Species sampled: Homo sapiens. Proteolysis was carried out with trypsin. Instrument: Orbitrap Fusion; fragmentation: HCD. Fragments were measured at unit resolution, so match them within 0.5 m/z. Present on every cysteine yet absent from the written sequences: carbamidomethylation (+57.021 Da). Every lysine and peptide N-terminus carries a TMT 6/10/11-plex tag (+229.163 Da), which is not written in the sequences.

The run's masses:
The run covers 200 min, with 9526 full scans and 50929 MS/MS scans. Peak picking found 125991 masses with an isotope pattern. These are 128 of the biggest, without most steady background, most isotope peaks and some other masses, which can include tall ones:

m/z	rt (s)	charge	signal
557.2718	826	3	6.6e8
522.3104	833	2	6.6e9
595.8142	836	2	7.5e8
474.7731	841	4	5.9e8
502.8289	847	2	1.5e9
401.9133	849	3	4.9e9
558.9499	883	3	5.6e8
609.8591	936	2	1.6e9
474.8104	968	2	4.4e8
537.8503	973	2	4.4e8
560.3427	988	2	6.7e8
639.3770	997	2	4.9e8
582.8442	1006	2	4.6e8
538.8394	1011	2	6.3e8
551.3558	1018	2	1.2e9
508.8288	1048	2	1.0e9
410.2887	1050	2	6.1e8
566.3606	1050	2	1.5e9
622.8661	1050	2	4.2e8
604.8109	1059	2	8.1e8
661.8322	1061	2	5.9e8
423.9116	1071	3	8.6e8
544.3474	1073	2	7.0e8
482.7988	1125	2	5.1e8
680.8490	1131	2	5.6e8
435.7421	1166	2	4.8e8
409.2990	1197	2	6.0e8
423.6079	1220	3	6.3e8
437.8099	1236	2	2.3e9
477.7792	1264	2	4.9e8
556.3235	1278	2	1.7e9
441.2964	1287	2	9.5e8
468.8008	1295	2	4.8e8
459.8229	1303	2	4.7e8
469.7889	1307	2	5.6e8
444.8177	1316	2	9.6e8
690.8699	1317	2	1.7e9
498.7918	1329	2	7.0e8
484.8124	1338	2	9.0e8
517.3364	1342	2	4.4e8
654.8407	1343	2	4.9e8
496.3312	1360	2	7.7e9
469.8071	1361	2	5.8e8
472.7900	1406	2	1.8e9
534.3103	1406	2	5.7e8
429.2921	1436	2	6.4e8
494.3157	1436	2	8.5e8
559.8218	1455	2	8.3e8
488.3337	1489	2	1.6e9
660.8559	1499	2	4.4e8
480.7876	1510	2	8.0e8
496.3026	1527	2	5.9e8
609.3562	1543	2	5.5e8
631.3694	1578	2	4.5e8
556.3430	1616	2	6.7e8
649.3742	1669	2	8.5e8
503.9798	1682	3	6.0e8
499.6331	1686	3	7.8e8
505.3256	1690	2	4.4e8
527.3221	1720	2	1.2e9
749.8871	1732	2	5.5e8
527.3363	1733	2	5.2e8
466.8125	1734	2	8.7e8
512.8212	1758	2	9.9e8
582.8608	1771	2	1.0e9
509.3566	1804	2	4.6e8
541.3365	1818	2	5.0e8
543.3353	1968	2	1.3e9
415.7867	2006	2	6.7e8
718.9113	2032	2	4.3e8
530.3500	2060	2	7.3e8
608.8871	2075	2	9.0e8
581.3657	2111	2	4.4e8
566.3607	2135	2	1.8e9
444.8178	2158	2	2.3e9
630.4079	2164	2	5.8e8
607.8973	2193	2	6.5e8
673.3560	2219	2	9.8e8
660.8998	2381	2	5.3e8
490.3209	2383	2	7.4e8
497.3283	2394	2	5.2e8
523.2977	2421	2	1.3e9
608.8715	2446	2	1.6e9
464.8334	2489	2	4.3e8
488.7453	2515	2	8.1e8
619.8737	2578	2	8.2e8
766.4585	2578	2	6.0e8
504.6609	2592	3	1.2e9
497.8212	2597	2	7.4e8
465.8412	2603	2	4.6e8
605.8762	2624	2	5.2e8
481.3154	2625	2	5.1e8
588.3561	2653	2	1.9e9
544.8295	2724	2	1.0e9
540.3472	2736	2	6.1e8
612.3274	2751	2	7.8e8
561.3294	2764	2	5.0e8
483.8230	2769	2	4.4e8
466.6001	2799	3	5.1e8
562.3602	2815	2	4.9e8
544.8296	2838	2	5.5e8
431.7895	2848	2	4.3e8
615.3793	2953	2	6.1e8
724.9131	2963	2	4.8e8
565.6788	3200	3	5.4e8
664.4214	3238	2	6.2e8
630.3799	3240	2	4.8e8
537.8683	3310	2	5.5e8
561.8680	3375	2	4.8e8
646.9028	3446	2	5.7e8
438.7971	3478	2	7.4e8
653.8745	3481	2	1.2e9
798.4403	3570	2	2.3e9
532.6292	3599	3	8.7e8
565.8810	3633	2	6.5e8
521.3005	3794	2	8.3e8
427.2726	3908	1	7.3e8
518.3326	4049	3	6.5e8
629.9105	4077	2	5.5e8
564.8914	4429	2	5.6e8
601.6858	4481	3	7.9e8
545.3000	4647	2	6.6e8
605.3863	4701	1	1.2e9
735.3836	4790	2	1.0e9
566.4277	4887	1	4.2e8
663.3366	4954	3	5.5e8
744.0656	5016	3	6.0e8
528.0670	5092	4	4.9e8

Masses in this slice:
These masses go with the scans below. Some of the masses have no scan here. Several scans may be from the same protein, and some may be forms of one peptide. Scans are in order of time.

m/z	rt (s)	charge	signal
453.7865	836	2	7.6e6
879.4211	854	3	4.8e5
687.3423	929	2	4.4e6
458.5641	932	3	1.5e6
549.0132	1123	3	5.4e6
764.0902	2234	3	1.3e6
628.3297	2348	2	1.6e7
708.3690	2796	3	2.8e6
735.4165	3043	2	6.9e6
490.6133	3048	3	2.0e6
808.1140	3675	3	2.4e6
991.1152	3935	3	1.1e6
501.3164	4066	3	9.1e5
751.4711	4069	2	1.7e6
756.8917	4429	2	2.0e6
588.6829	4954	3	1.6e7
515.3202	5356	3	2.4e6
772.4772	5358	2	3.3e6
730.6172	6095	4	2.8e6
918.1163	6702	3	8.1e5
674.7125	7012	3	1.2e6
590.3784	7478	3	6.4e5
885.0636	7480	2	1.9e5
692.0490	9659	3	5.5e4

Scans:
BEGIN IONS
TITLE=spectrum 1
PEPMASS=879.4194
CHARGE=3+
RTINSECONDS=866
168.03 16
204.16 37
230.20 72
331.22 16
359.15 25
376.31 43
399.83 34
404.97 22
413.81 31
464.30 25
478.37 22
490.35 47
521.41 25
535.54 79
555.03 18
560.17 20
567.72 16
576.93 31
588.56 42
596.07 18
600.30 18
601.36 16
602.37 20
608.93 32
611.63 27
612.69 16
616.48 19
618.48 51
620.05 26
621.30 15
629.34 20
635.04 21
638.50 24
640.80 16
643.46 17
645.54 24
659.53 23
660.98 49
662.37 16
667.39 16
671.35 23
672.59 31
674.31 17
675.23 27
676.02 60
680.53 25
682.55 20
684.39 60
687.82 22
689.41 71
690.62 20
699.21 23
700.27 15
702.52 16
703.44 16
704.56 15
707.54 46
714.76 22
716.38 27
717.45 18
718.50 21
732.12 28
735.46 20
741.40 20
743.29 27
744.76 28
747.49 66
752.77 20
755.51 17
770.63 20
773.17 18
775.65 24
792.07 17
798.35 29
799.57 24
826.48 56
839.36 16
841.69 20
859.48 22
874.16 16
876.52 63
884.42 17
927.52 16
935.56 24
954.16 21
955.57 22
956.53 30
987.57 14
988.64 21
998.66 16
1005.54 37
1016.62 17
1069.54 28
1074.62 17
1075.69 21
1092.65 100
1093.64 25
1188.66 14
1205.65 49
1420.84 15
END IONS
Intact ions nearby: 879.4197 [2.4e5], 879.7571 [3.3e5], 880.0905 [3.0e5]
Interpreted peaks:
- 376.31: y1 +K
- 490.35: y2 +N
- 618.48: y3 +Q
- 747.49: y4 +E
- 876.52: y5 +E
- 1005.54: y6 +E
- 1092.65: y7 +S
- 1205.65: y8 +L
- 667.39: y9(2+) +Q
- 1420.84: y10 +S
- 841.69: y12(2+) +NM[Oxidation]
- 689.41: b4
- 826.48: b5 +H
- 413.81: b5(2+)
- 955.57: b6 +E
- 478.37: b6(2+)
- 1069.54: b7 +N
- 535.54: b7(2+)
- 608.93: b8(2+) +M[Oxidation]
- 716.38: b10(2+) +SQ
- 773.17: b11(2+) +L
- 859.48: y5-NH3
- 987.57: y6-H2O
- 643.46: b9-H2O(2+)
- 707.54: b10-H2O(2+)
- 331.22: a1
- 927.52: a6
- 1093.64: y7 isotope
Best hit: ETQTHENM[Oxidation]SQLSEEEQNK (very strong)
Protein: Kanadaptin (SLC4A1AP, Q9BWU0)

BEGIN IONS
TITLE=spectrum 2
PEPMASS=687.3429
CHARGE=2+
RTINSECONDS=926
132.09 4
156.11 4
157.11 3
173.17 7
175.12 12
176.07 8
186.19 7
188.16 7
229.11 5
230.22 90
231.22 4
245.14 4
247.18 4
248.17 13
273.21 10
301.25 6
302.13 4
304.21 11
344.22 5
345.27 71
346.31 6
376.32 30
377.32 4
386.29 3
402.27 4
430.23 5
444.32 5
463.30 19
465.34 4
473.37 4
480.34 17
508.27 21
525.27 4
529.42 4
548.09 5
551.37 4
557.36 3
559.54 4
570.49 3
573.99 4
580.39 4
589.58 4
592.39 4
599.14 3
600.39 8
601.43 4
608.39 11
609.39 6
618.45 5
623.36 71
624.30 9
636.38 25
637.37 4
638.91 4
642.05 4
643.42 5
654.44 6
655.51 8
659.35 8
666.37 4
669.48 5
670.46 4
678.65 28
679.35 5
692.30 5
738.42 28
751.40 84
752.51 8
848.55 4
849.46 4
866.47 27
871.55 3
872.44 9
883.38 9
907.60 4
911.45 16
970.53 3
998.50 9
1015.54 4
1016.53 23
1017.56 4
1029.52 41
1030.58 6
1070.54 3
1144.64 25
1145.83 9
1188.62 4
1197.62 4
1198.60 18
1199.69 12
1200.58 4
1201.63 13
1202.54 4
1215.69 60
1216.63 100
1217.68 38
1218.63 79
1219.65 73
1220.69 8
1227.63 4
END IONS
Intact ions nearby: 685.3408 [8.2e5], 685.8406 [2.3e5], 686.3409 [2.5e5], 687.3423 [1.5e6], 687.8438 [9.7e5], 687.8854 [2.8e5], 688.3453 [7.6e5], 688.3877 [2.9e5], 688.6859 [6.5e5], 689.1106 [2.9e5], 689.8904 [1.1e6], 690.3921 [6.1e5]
Interpreted peaks:
- 376.32: y1 +K
- 463.30: y2 +S
- 623.36: y3 +C
- 738.42: y4 +D
- 866.47: y5 +Q
- 1029.52: y6 +Y
- 345.27: b1 +D
- 508.27: b2 +Y
- 636.38: b3 +Q
- 751.40: b4 +D
- 911.45: b5 +C
- 998.50: b6 +S
- 848.55: y5-H2O
- 849.46: y5-NH3
- 618.45: b3-H2O
- 480.34: a2
- 608.39: a3
- 678.65: precursor-H2O(2+)
- 377.32: y1 isotope
- 624.30: y3 isotope
- 637.37: b3 isotope
- 752.51: b4 isotope
- 1030.58: y6 isotope
Best hit: DYQDCSK (very strong)
Protein: Kanadaptin (SLC4A1AP, Q9BWU0)

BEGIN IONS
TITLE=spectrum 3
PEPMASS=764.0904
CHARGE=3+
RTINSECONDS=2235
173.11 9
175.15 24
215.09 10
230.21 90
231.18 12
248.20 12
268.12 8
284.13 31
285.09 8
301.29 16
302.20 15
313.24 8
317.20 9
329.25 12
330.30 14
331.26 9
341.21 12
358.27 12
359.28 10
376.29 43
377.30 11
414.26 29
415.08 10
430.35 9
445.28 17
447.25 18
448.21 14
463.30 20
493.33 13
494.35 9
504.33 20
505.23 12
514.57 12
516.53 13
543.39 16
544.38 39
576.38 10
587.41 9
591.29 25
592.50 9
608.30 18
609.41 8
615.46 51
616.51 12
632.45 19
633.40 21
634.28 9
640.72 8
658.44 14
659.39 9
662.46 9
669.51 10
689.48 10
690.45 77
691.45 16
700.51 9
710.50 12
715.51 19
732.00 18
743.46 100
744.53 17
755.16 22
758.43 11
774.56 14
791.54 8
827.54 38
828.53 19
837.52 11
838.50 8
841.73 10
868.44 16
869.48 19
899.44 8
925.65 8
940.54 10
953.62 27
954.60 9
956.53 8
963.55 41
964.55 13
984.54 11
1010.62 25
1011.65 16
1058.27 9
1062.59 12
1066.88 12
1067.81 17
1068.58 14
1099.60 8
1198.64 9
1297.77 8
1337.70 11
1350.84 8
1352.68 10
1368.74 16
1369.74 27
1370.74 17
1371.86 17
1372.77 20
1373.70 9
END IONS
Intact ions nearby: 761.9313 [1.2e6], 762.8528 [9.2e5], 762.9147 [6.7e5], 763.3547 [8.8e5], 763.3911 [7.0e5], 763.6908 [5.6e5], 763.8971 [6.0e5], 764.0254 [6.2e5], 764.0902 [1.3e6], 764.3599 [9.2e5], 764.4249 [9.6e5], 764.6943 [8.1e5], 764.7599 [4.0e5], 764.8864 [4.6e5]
Interpreted peaks:
- 376.29: y1 +K
- 504.33: y2 +Q
- 633.40: y3 +E
- 317.20: y3(2+)
- 690.45: y4 +G
- 827.54: y5 +H
- 414.26: y5(2+)
- 940.54: y6 +L
- 640.72: y9(2+) +PEN
- 1337.70: y10 +G
- 669.51: y10(2+)
- 774.56: y12(2+) +PL
- 358.27: b1 +Q
- 445.28: b2 +S
- 544.38: b3 +V
- 615.46: b4 +A
- 743.46: b5 +Q
- 953.62: b7 +PL
- 1010.62: b8 +G
- 1350.84: b11 +PEN
- 330.30: a1
- 587.41: a4
- 715.51: a5
- 925.65: a7
- 758.43: precursor-H2O(3+)
- 377.30: y1 isotope
- 616.51: b4 isotope
- 634.28: y3 isotope
- 691.45: y4 isotope
- 744.53: b5 isotope
- 828.53: y5 isotope
- 954.60: b7 isotope
- 1011.65: b8 isotope
Best hit: QSVAQPLGPENLHGEQK (very strong)
Protein: Ubiquitin carboxyl-terminal hydrolase 20 (USP20, Q9Y2K6)

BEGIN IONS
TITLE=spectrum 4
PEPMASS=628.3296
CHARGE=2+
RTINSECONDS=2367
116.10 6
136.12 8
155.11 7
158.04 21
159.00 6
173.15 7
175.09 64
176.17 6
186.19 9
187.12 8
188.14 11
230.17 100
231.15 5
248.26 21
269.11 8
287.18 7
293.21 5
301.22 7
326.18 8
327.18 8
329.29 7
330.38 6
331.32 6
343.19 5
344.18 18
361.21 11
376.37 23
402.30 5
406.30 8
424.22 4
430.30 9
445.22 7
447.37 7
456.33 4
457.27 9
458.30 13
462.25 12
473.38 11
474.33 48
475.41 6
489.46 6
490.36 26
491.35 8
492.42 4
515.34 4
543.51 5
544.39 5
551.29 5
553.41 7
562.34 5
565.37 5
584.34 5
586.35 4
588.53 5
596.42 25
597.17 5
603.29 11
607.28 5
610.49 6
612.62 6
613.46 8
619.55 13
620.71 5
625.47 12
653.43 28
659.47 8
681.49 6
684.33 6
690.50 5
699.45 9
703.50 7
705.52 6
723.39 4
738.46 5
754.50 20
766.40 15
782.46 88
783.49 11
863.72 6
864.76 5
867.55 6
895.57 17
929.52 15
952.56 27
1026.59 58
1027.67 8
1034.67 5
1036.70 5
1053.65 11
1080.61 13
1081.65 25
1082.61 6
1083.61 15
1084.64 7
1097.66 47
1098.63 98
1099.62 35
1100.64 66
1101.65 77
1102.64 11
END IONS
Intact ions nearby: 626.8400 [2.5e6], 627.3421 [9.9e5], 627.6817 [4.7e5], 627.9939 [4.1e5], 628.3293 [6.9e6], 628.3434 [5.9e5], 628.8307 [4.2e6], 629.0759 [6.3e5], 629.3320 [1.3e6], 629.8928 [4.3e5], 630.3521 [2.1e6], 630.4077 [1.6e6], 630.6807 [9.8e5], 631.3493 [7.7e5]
Interpreted peaks: nothing assigned
Best hit: unidentified

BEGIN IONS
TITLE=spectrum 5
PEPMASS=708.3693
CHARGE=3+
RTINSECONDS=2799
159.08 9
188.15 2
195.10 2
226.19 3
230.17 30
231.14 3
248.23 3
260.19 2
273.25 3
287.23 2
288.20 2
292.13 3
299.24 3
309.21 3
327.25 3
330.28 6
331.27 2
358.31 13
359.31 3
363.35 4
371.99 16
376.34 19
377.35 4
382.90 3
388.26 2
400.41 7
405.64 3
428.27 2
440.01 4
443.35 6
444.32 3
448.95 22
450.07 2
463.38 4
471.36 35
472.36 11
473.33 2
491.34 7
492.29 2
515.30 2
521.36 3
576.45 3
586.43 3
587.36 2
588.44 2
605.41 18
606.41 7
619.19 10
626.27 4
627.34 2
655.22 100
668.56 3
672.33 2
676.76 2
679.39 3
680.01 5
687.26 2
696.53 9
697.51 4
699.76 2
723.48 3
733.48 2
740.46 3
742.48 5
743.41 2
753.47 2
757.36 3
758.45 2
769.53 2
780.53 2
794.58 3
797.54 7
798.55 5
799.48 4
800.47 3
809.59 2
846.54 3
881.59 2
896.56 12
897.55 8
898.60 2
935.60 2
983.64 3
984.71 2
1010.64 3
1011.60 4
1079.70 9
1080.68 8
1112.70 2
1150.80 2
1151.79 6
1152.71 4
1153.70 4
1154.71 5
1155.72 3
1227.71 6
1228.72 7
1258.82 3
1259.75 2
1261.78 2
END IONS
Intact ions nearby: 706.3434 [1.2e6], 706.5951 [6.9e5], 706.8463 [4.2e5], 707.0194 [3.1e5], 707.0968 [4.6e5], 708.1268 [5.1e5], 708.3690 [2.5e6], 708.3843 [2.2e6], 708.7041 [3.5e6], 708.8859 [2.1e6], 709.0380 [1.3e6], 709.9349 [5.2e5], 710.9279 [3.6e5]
Interpreted peaks:
- 376.34: y1 +K
- 491.34: y2 +D
- 605.41: y3 +N
- 742.48: y4 +H
- 371.99: y4(2+)
- 896.56: y6 +PG
- 448.95: y6(2+)
- 1011.60: y7 +D
- 287.23: b1 +G
- 358.31: b2 +A
- 471.36: b3 +I
- 696.53: b5 +PQ
- 797.54: b6 +T
- 983.64: b7 +W
- 1112.70: b8 +E
- 1227.71: b9 +D
- 780.53: b6-NH3
- 330.28: a2
- 443.35: a3
- 655.22: y9-H2O(2+) or y9-NH3(2+)
- 159.08: Imm-W
- 377.35: y1 isotope
- 472.36: b3 isotope
- 492.29: y2 isotope
- 606.41: y3 isotope
- 697.51: b5 isotope
- 743.41: y4 isotope
- 798.55: b6 isotope
- 897.55: y6 isotope
Best hit: GAIPQTWEDPGHNDK (very strong)
Protein: Inorganic pyrophosphatase (PPA1, Q15181)

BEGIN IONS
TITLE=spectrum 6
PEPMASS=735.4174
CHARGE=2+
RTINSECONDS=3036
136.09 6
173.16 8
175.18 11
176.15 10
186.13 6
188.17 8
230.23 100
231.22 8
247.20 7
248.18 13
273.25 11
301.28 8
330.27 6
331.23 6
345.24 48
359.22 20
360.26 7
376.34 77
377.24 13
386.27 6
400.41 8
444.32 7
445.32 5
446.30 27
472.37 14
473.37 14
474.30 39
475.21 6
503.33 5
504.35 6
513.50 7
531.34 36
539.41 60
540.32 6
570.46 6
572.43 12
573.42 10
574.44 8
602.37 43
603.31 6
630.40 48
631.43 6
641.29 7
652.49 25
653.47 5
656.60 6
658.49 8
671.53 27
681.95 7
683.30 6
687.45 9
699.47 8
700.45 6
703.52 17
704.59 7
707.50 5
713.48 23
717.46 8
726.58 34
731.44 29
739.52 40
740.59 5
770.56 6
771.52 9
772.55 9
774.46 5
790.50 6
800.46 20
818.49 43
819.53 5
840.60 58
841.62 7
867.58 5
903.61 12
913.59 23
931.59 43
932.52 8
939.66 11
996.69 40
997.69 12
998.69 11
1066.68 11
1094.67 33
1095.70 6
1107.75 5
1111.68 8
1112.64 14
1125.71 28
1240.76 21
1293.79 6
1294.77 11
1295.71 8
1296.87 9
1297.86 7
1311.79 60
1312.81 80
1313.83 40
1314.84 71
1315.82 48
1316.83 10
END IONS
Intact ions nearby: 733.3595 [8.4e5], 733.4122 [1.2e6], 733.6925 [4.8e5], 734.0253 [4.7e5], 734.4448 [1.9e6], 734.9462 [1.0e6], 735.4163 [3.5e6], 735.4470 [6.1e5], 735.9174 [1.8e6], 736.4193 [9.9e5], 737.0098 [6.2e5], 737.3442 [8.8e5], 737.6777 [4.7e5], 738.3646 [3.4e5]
Interpreted peaks:
- 376.34: y1 +K
- 539.41: y2 +Y
- 652.49: y3 +L
- 739.52: y4 +S
- 840.60: y5 +T
- 939.66: y6 +V
- 996.69: y7 +G
- 1125.71: y8 +E
- 345.24: b1 +D
- 474.30: b2 +E
- 531.34: b3 +G
- 630.40: b4 +V
- 731.44: b5 +T
- 818.49: b6 +S
- 931.59: b7 +L
- 1094.67: b8 +Y
- 359.22: y1-NH3
- 1107.75: y8-H2O
- 713.48: b5-H2O
- 800.46: b6-H2O
- 913.59: b7-H2O
- 446.30: a2
- 503.33: a3
- 790.50: a6
- 726.58: precursor-H2O(2+)
- 136.09: Imm-Y
- 377.24: y1 isotope
- 475.21: b2 isotope
- 540.32: y2 isotope
- 631.43: b4 isotope
- 653.47: y3 isotope
- 740.59: y4 isotope
- 819.53: b6 isotope
- 841.62: y5 isotope
- 932.52: b7 isotope
- 997.69: y7 isotope
- 1095.70: b8 isotope
Best hit: DEGVTSLYK (very strong)
Protein: Mitochondrial carnitine/acylcarnitine carrier protein (SLC25A20, O43772)

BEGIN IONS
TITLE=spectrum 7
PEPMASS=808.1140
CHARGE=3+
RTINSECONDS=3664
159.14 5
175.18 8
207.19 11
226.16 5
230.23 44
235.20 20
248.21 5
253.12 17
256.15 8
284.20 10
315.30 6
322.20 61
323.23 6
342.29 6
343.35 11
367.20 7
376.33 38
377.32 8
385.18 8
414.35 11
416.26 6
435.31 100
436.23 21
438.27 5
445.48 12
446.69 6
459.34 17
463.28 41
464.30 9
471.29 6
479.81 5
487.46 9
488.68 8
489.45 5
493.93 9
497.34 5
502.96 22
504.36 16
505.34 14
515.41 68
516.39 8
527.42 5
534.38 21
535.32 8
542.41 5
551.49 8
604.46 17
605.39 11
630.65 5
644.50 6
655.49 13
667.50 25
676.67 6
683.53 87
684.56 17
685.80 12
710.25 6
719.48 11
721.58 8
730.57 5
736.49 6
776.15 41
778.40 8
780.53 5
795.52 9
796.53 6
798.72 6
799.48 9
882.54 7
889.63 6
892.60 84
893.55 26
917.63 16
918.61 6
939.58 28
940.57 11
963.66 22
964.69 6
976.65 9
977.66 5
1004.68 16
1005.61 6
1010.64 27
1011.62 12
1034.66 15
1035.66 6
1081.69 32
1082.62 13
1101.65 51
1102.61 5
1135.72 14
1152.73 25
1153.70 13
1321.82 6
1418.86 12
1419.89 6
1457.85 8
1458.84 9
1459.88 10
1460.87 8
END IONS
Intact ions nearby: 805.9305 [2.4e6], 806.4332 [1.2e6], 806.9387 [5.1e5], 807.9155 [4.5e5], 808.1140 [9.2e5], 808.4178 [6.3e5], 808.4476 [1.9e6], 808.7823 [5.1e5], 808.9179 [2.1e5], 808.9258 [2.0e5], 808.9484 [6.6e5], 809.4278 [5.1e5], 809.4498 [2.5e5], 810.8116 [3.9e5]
Interpreted peaks:
- 376.33: y1 +K
- 504.36: y2 +Q
- 667.50: y3 +Y
- 795.52: y4 +Q
- 892.60: y5 +P
- 963.66: y6 +A
- 1034.66: y7 +A
- 1135.72: y8 +T
- 1321.82: y9 +W
- 1418.86: y10 +P
- 710.25: y10(2+)
- 604.46: y14(3+)
- 343.35: b1 +I
- 414.35: b2 +A
- 515.41: b3 +T
- 683.53: b5 +PA
- 780.53: b6 +P
- 917.63: b7 +H
- 459.34: b7(2+)
- 1004.68: b8 +S
- 502.96: b8(2+)
- 1101.65: b9 +P
- 551.49: b9(2+)
- 644.50: b10(2+) +W
- 1459.88: b12 +TA
- 730.57: b12(2+)
- 497.34: b3-H2O
- 721.58: b12-H2O(2+)
- 315.30: a1
- 487.46: a3
- 655.49: a5
- 889.63: a7
- 976.65: a8
- 159.14: Imm-W
- 377.32: y1 isotope
- 516.39: b3 isotope
- 684.56: b5 isotope
- 796.53: y4 isotope
- 893.55: y5 isotope
- 918.61: b7 isotope
- 964.69: y6 isotope
- 1005.61: b8 isotope
- 1035.66: y7 isotope
- 1102.61: b9 isotope
- 1419.89: y10 isotope
- 1460.87: b12 isotope
Best hit: IATPAPHSPWTAAPQYQK (very strong)
Protein: N-acetylglucosamine-6-sulfatase (GNS, P15586)

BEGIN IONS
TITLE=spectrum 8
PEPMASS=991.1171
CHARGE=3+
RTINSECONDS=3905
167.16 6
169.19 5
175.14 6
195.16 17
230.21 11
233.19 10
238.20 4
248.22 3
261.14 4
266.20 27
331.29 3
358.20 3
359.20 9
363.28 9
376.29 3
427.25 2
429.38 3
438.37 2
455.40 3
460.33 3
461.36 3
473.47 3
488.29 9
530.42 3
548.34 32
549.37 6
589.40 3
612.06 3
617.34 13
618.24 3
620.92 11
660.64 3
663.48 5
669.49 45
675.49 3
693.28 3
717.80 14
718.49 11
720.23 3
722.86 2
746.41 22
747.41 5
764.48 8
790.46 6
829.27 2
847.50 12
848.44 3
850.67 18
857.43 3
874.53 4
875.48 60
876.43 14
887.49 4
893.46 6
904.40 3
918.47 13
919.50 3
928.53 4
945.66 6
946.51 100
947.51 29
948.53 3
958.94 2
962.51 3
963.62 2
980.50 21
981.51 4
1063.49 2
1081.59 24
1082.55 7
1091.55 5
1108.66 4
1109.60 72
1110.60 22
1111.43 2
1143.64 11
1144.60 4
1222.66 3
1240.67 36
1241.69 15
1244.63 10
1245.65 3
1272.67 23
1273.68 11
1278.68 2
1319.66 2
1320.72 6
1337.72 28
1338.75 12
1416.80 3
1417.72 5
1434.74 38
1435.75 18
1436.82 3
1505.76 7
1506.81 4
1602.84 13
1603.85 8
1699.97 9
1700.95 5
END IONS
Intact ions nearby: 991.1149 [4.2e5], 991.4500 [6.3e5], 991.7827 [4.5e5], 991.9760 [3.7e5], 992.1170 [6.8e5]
Interpreted peaks:
- 175.14: y1 +R
- 167.16: y3(2+) +AS
- 461.36: y4 +Q
- 548.34: y5 +S
- 663.48: y6 +D
- 764.48: y7 +T
- 893.46: y8 +E
- 980.50: y9 +S
- 1143.64: y10 +Y
- 1240.67: y11 +P
- 620.92: y11(2+)
- 1337.72: y12 +P
- 669.49: y12(2+)
- 1434.74: y13 +P
- 717.80: y13(2+)
- 1505.76: y14 +A
- 1602.84: y15 +P
- 1699.97: y16 +P
- 850.67: y16(2+)
- 359.20: b1 +E
- 488.29: b2 +E
- 617.34: b3 +E
- 746.41: b4 +E
- 875.48: b5 +E
- 946.51: b6 +A
- 1109.60: b7 +Y
- 1272.67: b8 +Y
- 530.42: y5-H2O
- 962.51: y9-H2O
- 1222.66: y11-H2O
- 1417.72: y13-NH3
- 928.53: b6-H2O
- 1091.55: b7-H2O
- 331.29: a1
- 460.33: a2
- 589.40: a3
- 847.50: a5
- 918.47: a6
- 1081.59: a7
- 1244.63: a8
- 549.37: y5 isotope
- 618.24: b3 isotope
- 947.51: b6 isotope
- 963.62: y9-H2O isotope
- 981.51: y9 isotope
- 1110.60: b7 isotope
- 1144.60: y10 isotope
- 1241.69: y11 isotope
- 1273.68: b8 isotope
- 1338.75: y12 isotope
- 1435.75: y13 isotope
- 1506.81: y14 isotope
- 1603.85: y15 isotope
- 1700.95: y16 isotope
Best hit: EEEEEAYYPPAPPPYSETDSQASR (very strong)
Protein: Lipolysis-stimulated lipoprotein receptor (LSR, Q86X29)

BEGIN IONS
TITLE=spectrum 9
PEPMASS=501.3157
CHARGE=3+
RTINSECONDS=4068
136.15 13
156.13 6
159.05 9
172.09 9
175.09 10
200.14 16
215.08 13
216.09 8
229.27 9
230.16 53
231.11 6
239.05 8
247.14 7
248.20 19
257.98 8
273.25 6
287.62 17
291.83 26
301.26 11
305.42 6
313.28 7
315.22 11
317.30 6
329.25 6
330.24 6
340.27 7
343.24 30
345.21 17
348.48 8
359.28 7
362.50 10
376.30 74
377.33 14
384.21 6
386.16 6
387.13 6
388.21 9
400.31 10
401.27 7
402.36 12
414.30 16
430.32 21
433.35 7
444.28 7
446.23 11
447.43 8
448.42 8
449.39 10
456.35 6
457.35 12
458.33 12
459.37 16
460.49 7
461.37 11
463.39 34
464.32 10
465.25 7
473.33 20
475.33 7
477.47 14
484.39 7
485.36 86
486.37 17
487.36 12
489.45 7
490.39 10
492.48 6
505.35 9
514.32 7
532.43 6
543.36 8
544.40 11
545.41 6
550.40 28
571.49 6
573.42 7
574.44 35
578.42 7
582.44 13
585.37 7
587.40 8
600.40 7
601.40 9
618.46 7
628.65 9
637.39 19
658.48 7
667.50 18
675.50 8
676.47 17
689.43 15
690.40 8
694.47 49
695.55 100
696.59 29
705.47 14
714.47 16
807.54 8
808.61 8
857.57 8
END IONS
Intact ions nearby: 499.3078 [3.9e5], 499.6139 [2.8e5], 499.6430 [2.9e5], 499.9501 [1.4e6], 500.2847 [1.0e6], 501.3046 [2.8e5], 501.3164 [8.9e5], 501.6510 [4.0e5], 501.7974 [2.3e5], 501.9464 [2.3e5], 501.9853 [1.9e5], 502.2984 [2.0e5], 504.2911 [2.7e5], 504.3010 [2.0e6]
Interpreted peaks:
- 376.30: y1 +K
- 463.39: y2 +S
- 550.40: y3 +S
- 637.39: y4 +S
- 694.47: y5 +G
- 807.54: y6 +L
- 343.24: b1 +L
- 414.30: b2 +A
- 485.36: b3 +A
- 582.44: b4 +P
- 695.55: b5 +L
- 348.48: b5(2+)
- 808.61: b6 +L
- 433.35: b7(2+) +G
- 359.28: y1-NH3
- 457.35: a3
- 377.33: y1 isotope
- 464.32: y2 isotope
- 486.37: b3 isotope
- 696.59: b5 isotope
Best hit: LAAPLLGSSSK (very strong)
Protein: Ubiquitin carboxyl-terminal hydrolase 20 (USP20, Q9Y2K6)

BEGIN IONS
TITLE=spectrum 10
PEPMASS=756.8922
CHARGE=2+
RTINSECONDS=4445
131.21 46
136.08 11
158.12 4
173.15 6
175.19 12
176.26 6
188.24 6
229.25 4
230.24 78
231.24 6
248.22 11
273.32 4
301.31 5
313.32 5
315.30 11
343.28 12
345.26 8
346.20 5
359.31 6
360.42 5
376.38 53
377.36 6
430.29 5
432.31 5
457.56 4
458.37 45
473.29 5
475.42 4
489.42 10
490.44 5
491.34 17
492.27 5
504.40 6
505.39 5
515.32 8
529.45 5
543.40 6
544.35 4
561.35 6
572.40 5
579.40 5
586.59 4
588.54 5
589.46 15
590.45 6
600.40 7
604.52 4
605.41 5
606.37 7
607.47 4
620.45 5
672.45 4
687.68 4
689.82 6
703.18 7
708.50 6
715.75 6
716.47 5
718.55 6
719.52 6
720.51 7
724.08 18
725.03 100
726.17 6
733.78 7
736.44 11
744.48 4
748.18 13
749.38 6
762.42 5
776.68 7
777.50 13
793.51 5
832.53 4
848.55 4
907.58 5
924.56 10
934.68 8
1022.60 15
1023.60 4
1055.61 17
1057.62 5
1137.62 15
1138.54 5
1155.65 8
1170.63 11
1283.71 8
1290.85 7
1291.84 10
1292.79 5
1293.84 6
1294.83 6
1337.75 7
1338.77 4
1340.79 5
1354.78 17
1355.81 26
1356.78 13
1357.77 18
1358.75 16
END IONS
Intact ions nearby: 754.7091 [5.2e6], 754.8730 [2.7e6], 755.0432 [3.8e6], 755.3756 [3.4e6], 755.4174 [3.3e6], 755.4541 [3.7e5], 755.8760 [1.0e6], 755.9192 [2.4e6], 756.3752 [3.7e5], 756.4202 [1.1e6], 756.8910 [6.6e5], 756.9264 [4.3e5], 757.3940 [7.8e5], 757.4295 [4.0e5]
Interpreted peaks:
- 376.38: y1 +K
- 491.34: y2 +D
- 606.37: y3 +D
- 720.51: y4 +N
- 777.50: y5 +G
- 924.56: y6 +F
- 1055.61: y7 +M
- 1170.63: y8 +D
- 343.28: b1 +L
- 458.37: b2 +D
- 589.46: b3 +M
- 736.44: b4 +F
- 793.51: b5 +G
- 907.58: b6 +N
- 1022.60: b7 +D
- 1137.62: b8 +D
- 359.31: y1-NH3
- 473.29: y2-H2O
- 718.55: b4-H2O
- 315.30: a1
- 430.29: a2
- 561.35: a3
- 708.50: a4
- 748.18: precursor-H2O(2+)
- 377.36: y1 isotope
- 492.27: y2 isotope
- 590.45: b3 isotope
- 1023.60: b7 isotope
- 1138.54: b8 isotope
Best hit: LDMFGNDDK (very strong)
Protein: Lipopolysaccharide-responsive and beige-like anchor protein (LRBA, P50851)

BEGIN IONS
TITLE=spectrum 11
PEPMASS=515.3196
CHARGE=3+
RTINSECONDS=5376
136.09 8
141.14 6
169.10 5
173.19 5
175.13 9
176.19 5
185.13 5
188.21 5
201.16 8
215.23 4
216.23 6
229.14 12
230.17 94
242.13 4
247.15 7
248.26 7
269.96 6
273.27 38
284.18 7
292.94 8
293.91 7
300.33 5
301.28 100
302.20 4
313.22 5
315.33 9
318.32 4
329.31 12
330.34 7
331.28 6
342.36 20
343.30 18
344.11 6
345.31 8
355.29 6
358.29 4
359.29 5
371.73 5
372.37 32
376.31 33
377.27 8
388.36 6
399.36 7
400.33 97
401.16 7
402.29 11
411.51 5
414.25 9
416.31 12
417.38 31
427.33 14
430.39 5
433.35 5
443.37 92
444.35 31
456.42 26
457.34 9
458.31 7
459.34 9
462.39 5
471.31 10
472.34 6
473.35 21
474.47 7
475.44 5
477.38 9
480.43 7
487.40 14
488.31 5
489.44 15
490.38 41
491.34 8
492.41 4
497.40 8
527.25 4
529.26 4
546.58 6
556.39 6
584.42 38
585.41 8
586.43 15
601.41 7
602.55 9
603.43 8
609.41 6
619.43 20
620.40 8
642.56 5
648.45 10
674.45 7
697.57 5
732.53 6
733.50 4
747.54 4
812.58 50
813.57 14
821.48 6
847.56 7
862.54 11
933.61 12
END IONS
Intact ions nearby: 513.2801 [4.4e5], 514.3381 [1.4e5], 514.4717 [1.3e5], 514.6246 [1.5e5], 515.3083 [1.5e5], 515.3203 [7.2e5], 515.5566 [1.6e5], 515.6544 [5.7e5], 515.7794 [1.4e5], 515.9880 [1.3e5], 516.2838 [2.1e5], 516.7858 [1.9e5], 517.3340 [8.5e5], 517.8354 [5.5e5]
Interpreted peaks:
- 376.31: y1 +K
- 490.38: y2 +N
- 619.43: y3 +E
- 732.53: y4 +L
- 847.56: y5 +D
- 456.42: b2 +IL
- 584.42: b3 +Q
- 292.94: b3(2+)
- 697.57: b4 +L
- 812.58: b5 +D
- 359.29: y1-NH3
- 473.35: y2-NH3
- 315.33: a1
- 377.27: y1 isotope
- 457.34: b2 isotope
- 474.47: y2-NH3 isotope
- 491.34: y2 isotope
- 585.41: b3 isotope
- 620.40: y3 isotope
- 813.57: b5 isotope
Best hit: ILQLDLENK (very strong)
Protein: GRIP and coiled-coil domain-containing protein 1 (GCC1, Q96CN9)

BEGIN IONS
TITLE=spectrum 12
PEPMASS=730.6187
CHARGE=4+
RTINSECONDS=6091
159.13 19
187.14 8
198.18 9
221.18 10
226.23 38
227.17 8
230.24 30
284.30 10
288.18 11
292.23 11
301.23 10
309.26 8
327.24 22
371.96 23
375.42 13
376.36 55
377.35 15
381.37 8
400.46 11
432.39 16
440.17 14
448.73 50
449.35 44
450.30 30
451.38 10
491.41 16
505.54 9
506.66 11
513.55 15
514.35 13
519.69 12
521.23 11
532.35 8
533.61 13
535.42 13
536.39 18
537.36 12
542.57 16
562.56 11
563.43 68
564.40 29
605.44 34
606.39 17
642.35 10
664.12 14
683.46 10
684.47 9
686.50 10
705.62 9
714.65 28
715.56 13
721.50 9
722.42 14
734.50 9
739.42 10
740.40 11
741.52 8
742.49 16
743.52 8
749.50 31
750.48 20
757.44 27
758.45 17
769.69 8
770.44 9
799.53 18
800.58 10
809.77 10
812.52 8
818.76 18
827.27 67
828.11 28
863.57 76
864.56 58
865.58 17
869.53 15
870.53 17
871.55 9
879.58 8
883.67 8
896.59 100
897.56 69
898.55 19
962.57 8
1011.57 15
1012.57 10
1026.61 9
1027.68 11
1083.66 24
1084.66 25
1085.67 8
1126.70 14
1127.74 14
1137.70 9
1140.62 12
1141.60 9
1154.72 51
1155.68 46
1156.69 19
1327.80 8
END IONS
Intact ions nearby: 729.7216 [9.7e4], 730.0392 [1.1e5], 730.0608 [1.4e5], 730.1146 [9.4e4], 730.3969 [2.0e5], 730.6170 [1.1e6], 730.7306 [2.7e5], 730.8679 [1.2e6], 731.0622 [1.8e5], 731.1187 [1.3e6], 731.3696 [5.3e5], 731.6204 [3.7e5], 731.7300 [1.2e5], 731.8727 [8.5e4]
Compared with scan 5, this peptide measures about 796.36 Da heavier. Shared peaks include that scan's y1, y2, y3, y4, y4(2+), y6 and y7. Shifted by that mass: that scan's b1 to 1083.66 (b7 here), b2 to 1154.72 (b8 here).
Interpreted peaks:
- 376.36: y1 +K
- 491.41: y2 +D
- 605.44: y3 +N
- 742.49: y4 +H
- 371.96: y4(2+)
- 799.53: y5 +G
- 400.46: y5(2+)
- 896.59: y6 +P
- 1011.57: y7 +D
- 1140.62: y8 +E
- 664.12: y9(2+) +W
- 714.65: y10(2+) +T
- 827.27: y12(2+) +PQ
- 883.67: y13(2+) +I
- 563.43: b3 +GYI
- 749.50: b4 +W
- 863.57: b5 +N
- 1026.61: b6 +Y
- 1083.66: b7 +G
- 1154.72: b8 +A
- 879.58: y6-NH3
- 535.42: a3
- 721.50: a4
- 1126.70: a8
- 159.13: Imm-W
- 377.35: y1 isotope
- 564.40: b3 isotope
- 606.39: y3 isotope
- 743.52: y4 isotope
- 750.48: b4 isotope
- 800.58: y5 isotope
- 897.56: y6 isotope
- 1141.60: y8 isotope
- 1155.68: b8 isotope
Best hit: GYIWNYGAIPQTWEDPGHNDK (very strong)
Protein: Inorganic pyrophosphatase (PPA1, Q15181)

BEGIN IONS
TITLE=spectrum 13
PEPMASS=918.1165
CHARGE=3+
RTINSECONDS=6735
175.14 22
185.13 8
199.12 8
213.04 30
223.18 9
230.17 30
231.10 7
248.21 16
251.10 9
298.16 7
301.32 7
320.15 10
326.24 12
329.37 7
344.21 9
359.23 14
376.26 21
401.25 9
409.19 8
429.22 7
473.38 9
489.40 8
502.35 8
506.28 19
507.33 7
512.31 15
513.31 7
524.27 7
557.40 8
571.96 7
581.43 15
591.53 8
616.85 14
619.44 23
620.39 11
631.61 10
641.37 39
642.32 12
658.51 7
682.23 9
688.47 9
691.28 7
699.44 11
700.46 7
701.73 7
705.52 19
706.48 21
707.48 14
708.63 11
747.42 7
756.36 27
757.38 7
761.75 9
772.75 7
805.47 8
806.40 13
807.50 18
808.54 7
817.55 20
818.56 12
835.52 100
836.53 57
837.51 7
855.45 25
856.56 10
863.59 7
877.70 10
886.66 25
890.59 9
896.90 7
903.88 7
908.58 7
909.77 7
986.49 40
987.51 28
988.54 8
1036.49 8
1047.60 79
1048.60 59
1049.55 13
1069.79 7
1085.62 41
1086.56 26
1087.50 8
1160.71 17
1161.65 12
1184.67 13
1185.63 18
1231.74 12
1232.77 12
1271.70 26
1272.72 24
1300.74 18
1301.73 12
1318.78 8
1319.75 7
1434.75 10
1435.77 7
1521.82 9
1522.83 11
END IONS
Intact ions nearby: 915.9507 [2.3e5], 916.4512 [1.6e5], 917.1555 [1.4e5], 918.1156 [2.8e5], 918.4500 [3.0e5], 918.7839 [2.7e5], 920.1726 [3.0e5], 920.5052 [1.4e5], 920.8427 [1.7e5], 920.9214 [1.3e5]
Interpreted peaks:
- 175.14: y1 +R
- 512.31: y4 +AHE
- 641.37: y5 +E
- 756.36: y6 +D
- 855.45: y7 +V
- 986.49: y8 +M
- 1085.62: y9 +V
- 1184.67: y10 +V
- 1271.70: y11 +S
- 1434.75: y12 +Y
- 1521.82: y13 +S
- 761.75: y13(2+)
- 359.23: b1 +E
- 506.28: b2 +F
- 619.44: b3 +L
- 706.48: b4 +S
- 835.52: b5 +E
- 1047.60: b7 +PD
- 1160.71: b8 +L
- 1231.74: b9 +A
- 1318.78: b10 +S
- 688.47: b4-H2O
- 817.55: b5-H2O
- 1300.74: b10-H2O
- 591.53: a3
- 807.50: a5
- 507.33: b2 isotope
- 513.31: y4 isotope
- 620.39: b3 isotope
- 642.32: y5 isotope
- 757.38: y6 isotope
- 818.56: b5-H2O isotope
- 836.53: b5 isotope
- 856.56: y7 isotope
- 987.51: y8 isotope
- 1048.60: b7 isotope
- 1086.56: y9 isotope
- 1161.65: b8 isotope
- 1272.72: y11 isotope
- 1301.73: b10-H2O isotope
- 1319.75: b10 isotope
- 1435.77: y12 isotope
Best hit: EFLSEPDLASYSVVMVDEAHER (very strong)
Protein: Pre-mRNA-splicing factor ATP-dependent RNA helicase DHX16 (DHX16, O60231)

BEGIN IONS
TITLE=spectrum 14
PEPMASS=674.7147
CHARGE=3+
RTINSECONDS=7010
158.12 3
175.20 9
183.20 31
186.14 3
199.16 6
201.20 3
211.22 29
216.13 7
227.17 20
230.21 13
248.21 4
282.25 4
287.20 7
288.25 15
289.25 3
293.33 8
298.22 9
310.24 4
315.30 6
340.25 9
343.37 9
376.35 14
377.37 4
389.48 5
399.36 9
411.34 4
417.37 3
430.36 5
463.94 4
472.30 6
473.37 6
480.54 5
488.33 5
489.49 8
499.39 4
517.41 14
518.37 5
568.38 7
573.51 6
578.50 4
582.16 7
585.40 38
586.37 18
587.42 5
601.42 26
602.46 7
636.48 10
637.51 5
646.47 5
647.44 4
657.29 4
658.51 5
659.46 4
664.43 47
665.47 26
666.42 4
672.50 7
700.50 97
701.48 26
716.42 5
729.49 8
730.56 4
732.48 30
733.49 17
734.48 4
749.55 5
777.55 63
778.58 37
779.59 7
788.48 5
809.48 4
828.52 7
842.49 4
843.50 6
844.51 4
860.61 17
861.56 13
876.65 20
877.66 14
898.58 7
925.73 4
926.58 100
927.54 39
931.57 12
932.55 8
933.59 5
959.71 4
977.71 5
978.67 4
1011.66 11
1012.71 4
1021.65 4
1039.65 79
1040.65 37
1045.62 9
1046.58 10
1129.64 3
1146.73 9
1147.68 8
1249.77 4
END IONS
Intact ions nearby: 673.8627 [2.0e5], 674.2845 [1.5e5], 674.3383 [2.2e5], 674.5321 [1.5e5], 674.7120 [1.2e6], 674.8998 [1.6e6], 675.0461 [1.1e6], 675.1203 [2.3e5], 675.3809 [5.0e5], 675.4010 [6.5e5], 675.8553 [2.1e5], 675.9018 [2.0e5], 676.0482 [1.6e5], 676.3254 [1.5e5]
Interpreted peaks:
- 175.20: y1 +R
- 288.25: y2 +I
- 417.37: y3 +E
- 488.33: y4 +A
- 585.40: y5 +P
- 293.33: y5(2+)
- 732.48: y6 +F
- 860.61: y7 +Q
- 931.57: y8 +A
- 1045.62: y9 +N
- 1146.73: y10 +T
- 343.37: b1 +I
- 430.36: b2 +S
- 517.41: b3 +S
- 664.43: b4 +F
- 777.55: b5 +L
- 876.65: b6 +V
- 977.71: b7 +T
- 158.12: y1-NH3
- 399.36: y3-H2O
- 568.38: y5-NH3
- 842.49: y7-H2O
- 843.50: y7-NH3
- 1129.64: y10-NH3
- 499.39: b3-H2O
- 959.71: b7-H2O
- 315.30: a1
- 636.48: a4
- 749.55: a5
- 489.49: a3 or b7(2+)
- 518.37: b3 isotope
- 586.37: y5 isotope
- 665.47: b4 isotope
- 733.49: y6 isotope
- 778.58: b5 isotope
- 844.51: y7-NH3 isotope
- 877.66: b6 isotope
- 932.55: y8 isotope
- 978.67: b7 isotope
- 1147.68: y10 isotope
Best hit: ISSFLVTNAQFPAEIR (very strong)
Protein: S-adenosyl-L-methionine-dependent tRNA 4-demethylwyosine synthase TYW1B (TYW1B, Q6NUM6) (or a close relative)

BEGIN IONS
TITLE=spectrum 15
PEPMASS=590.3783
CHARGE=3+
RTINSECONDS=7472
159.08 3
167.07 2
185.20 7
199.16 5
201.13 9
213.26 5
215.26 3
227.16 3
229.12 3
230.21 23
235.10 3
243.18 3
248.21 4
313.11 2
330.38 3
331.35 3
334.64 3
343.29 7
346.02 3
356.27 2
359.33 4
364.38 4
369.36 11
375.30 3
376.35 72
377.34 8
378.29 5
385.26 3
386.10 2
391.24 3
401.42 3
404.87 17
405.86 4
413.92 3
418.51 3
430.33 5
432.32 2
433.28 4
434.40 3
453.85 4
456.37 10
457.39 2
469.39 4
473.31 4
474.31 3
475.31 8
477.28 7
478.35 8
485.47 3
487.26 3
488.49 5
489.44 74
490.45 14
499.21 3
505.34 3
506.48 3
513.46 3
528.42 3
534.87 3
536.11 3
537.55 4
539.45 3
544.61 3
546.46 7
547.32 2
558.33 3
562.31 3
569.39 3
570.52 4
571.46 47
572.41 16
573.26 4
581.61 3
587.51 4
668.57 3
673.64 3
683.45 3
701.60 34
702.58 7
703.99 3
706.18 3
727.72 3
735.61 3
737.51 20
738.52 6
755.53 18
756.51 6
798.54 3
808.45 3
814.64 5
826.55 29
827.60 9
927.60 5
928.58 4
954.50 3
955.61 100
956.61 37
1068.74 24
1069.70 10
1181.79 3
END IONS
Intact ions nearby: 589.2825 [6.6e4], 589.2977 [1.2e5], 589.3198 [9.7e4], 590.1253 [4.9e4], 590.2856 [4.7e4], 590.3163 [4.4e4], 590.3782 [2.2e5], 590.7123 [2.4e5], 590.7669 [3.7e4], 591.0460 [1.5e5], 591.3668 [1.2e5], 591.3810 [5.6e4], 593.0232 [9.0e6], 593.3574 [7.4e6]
Interpreted peaks:
- 376.35: y1 +K
- 489.44: y2 +L
- 701.60: y4 +IV
- 814.64: y5 +I
- 343.29: b1 +L
- 456.37: b2 +L
- 571.46: b3 +D
- 668.57: b4 +P
- 755.53: b5 +S
- 826.55: b6 +A
- 955.61: b7 +E
- 478.35: b7(2+)
- 1068.74: b8 +I
- 1181.79: b9 +I
- 359.33: y1-NH3
- 570.52: y3-H2O
- 737.51: b5-H2O
- 404.87: b6-H2O(2+)
- 377.34: y1 isotope
- 457.39: b2 isotope
- 490.45: y2 isotope
- 572.41: b3 isotope
- 702.58: y4 isotope
- 738.52: b5-H2O isotope
- 756.51: b5 isotope
- 827.60: b6 isotope
- 956.61: b7 isotope
- 1069.70: b8 isotope
Best hit: LLDPSAEIIVLK (very strong)
Protein: Ubiquitin carboxyl-terminal hydrolase 28 (USP28, Q96RU2)

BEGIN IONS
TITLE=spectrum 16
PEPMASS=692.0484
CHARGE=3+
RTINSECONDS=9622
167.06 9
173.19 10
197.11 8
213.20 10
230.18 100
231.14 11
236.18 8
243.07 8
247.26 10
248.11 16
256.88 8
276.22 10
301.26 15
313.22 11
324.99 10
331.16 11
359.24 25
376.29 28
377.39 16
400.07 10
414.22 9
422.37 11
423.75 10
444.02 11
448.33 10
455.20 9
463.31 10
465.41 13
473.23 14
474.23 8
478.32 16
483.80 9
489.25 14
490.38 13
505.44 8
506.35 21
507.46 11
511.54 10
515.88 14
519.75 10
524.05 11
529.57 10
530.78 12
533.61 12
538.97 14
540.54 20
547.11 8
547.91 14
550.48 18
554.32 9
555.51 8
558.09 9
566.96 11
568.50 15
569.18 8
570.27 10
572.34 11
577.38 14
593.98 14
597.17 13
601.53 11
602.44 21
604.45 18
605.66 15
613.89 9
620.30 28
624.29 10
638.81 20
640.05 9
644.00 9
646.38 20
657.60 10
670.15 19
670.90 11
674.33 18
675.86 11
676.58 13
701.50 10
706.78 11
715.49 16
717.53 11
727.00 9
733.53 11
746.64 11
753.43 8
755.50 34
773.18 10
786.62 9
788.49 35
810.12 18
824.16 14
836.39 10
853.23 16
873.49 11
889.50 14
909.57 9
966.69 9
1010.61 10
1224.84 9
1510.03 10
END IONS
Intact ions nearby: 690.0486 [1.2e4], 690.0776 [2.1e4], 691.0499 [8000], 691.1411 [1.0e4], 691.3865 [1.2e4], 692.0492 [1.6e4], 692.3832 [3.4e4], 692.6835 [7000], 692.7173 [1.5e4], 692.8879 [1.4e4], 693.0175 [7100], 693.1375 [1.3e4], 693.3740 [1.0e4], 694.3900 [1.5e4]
Interpreted peaks:
- 230.18: y2 +PN
- 644.00: y12(2+)
- 717.53: b4
- 788.49: b5 +A
- 1224.84: b9
- 1510.03: b12 +DLG
- 755.50: b12(2+)
- 824.16: b13(2+) +H
- 873.49: b14(2+) +V
- 213.20: y2-NH3
- 463.31: a2 or b6(2+)
- 727.00: b11(2+) or y14-H2O(2+)
Best hit: FNLLAHLADDLGHVVPN (very strong)
Protein: Large ribosomal subunit protein mL50 (MRPL50, Q8N5N7)

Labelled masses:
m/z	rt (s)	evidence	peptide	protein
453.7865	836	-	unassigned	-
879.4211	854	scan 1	ETQTHENM[Oxidation]SQLSEEEQNK	SLC4A1AP
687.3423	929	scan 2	DYQDCSK	SLC4A1AP
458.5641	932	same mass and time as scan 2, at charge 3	DYQDCSK	SLC4A1AP
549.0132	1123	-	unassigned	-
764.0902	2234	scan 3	QSVAQPLGPENLHGEQK	USP20
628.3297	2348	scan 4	unassigned	-
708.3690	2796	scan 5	GAIPQTWEDPGHNDK	PPA1
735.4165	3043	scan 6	DEGVTSLYK	SLC25A20
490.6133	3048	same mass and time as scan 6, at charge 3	DEGVTSLYK	SLC25A20
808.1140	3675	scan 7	IATPAPHSPWTAAPQYQK	GNS
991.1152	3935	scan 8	EEEEEAYYPPAPPPYSETDSQASR	LSR
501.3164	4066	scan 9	LAAPLLGSSSK	USP20
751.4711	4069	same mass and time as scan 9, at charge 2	LAAPLLGSSSK	USP20
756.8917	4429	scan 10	LDMFGNDDK	LRBA
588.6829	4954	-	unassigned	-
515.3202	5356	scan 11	ILQLDLENK	GCC1
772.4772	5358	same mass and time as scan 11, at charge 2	ILQLDLENK	GCC1
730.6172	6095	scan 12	GYIWNYGAIPQTWEDPGHNDK	PPA1
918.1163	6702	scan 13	EFLSEPDLASYSVVMVDEAHER	DHX16
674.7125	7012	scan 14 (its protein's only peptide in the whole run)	ISSFLVTNAQFPAEIR	TYW1B (or a close relative) (rests on one peptide)
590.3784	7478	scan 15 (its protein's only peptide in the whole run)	LLDPSAEIIVLK	USP28 (rests on one peptide)
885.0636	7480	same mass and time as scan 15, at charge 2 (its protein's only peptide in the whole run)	LLDPSAEIIVLK	USP28 (rests on one peptide)
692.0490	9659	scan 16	FNLLAHLADDLGHVVPN	MRPL50

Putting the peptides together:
- Scans 1 and 2: 2 peptides of Kanadaptin (SLC4A1AP, Q9BWU0). These scans cover residues 647-671 of its 742 residues.
- Scans 3 and 9: 2 peptides of Ubiquitin carboxyl-terminal hydrolase 20 (USP20, Q9Y2K6). These scans cover residues 96-106 and 890-906 of its 914 residues.
- Scans 5 and 12: 2 peptides of Inorganic pyrophosphatase (PPA1, Q15181). These scans cover residues 89-109 of its 289 residues.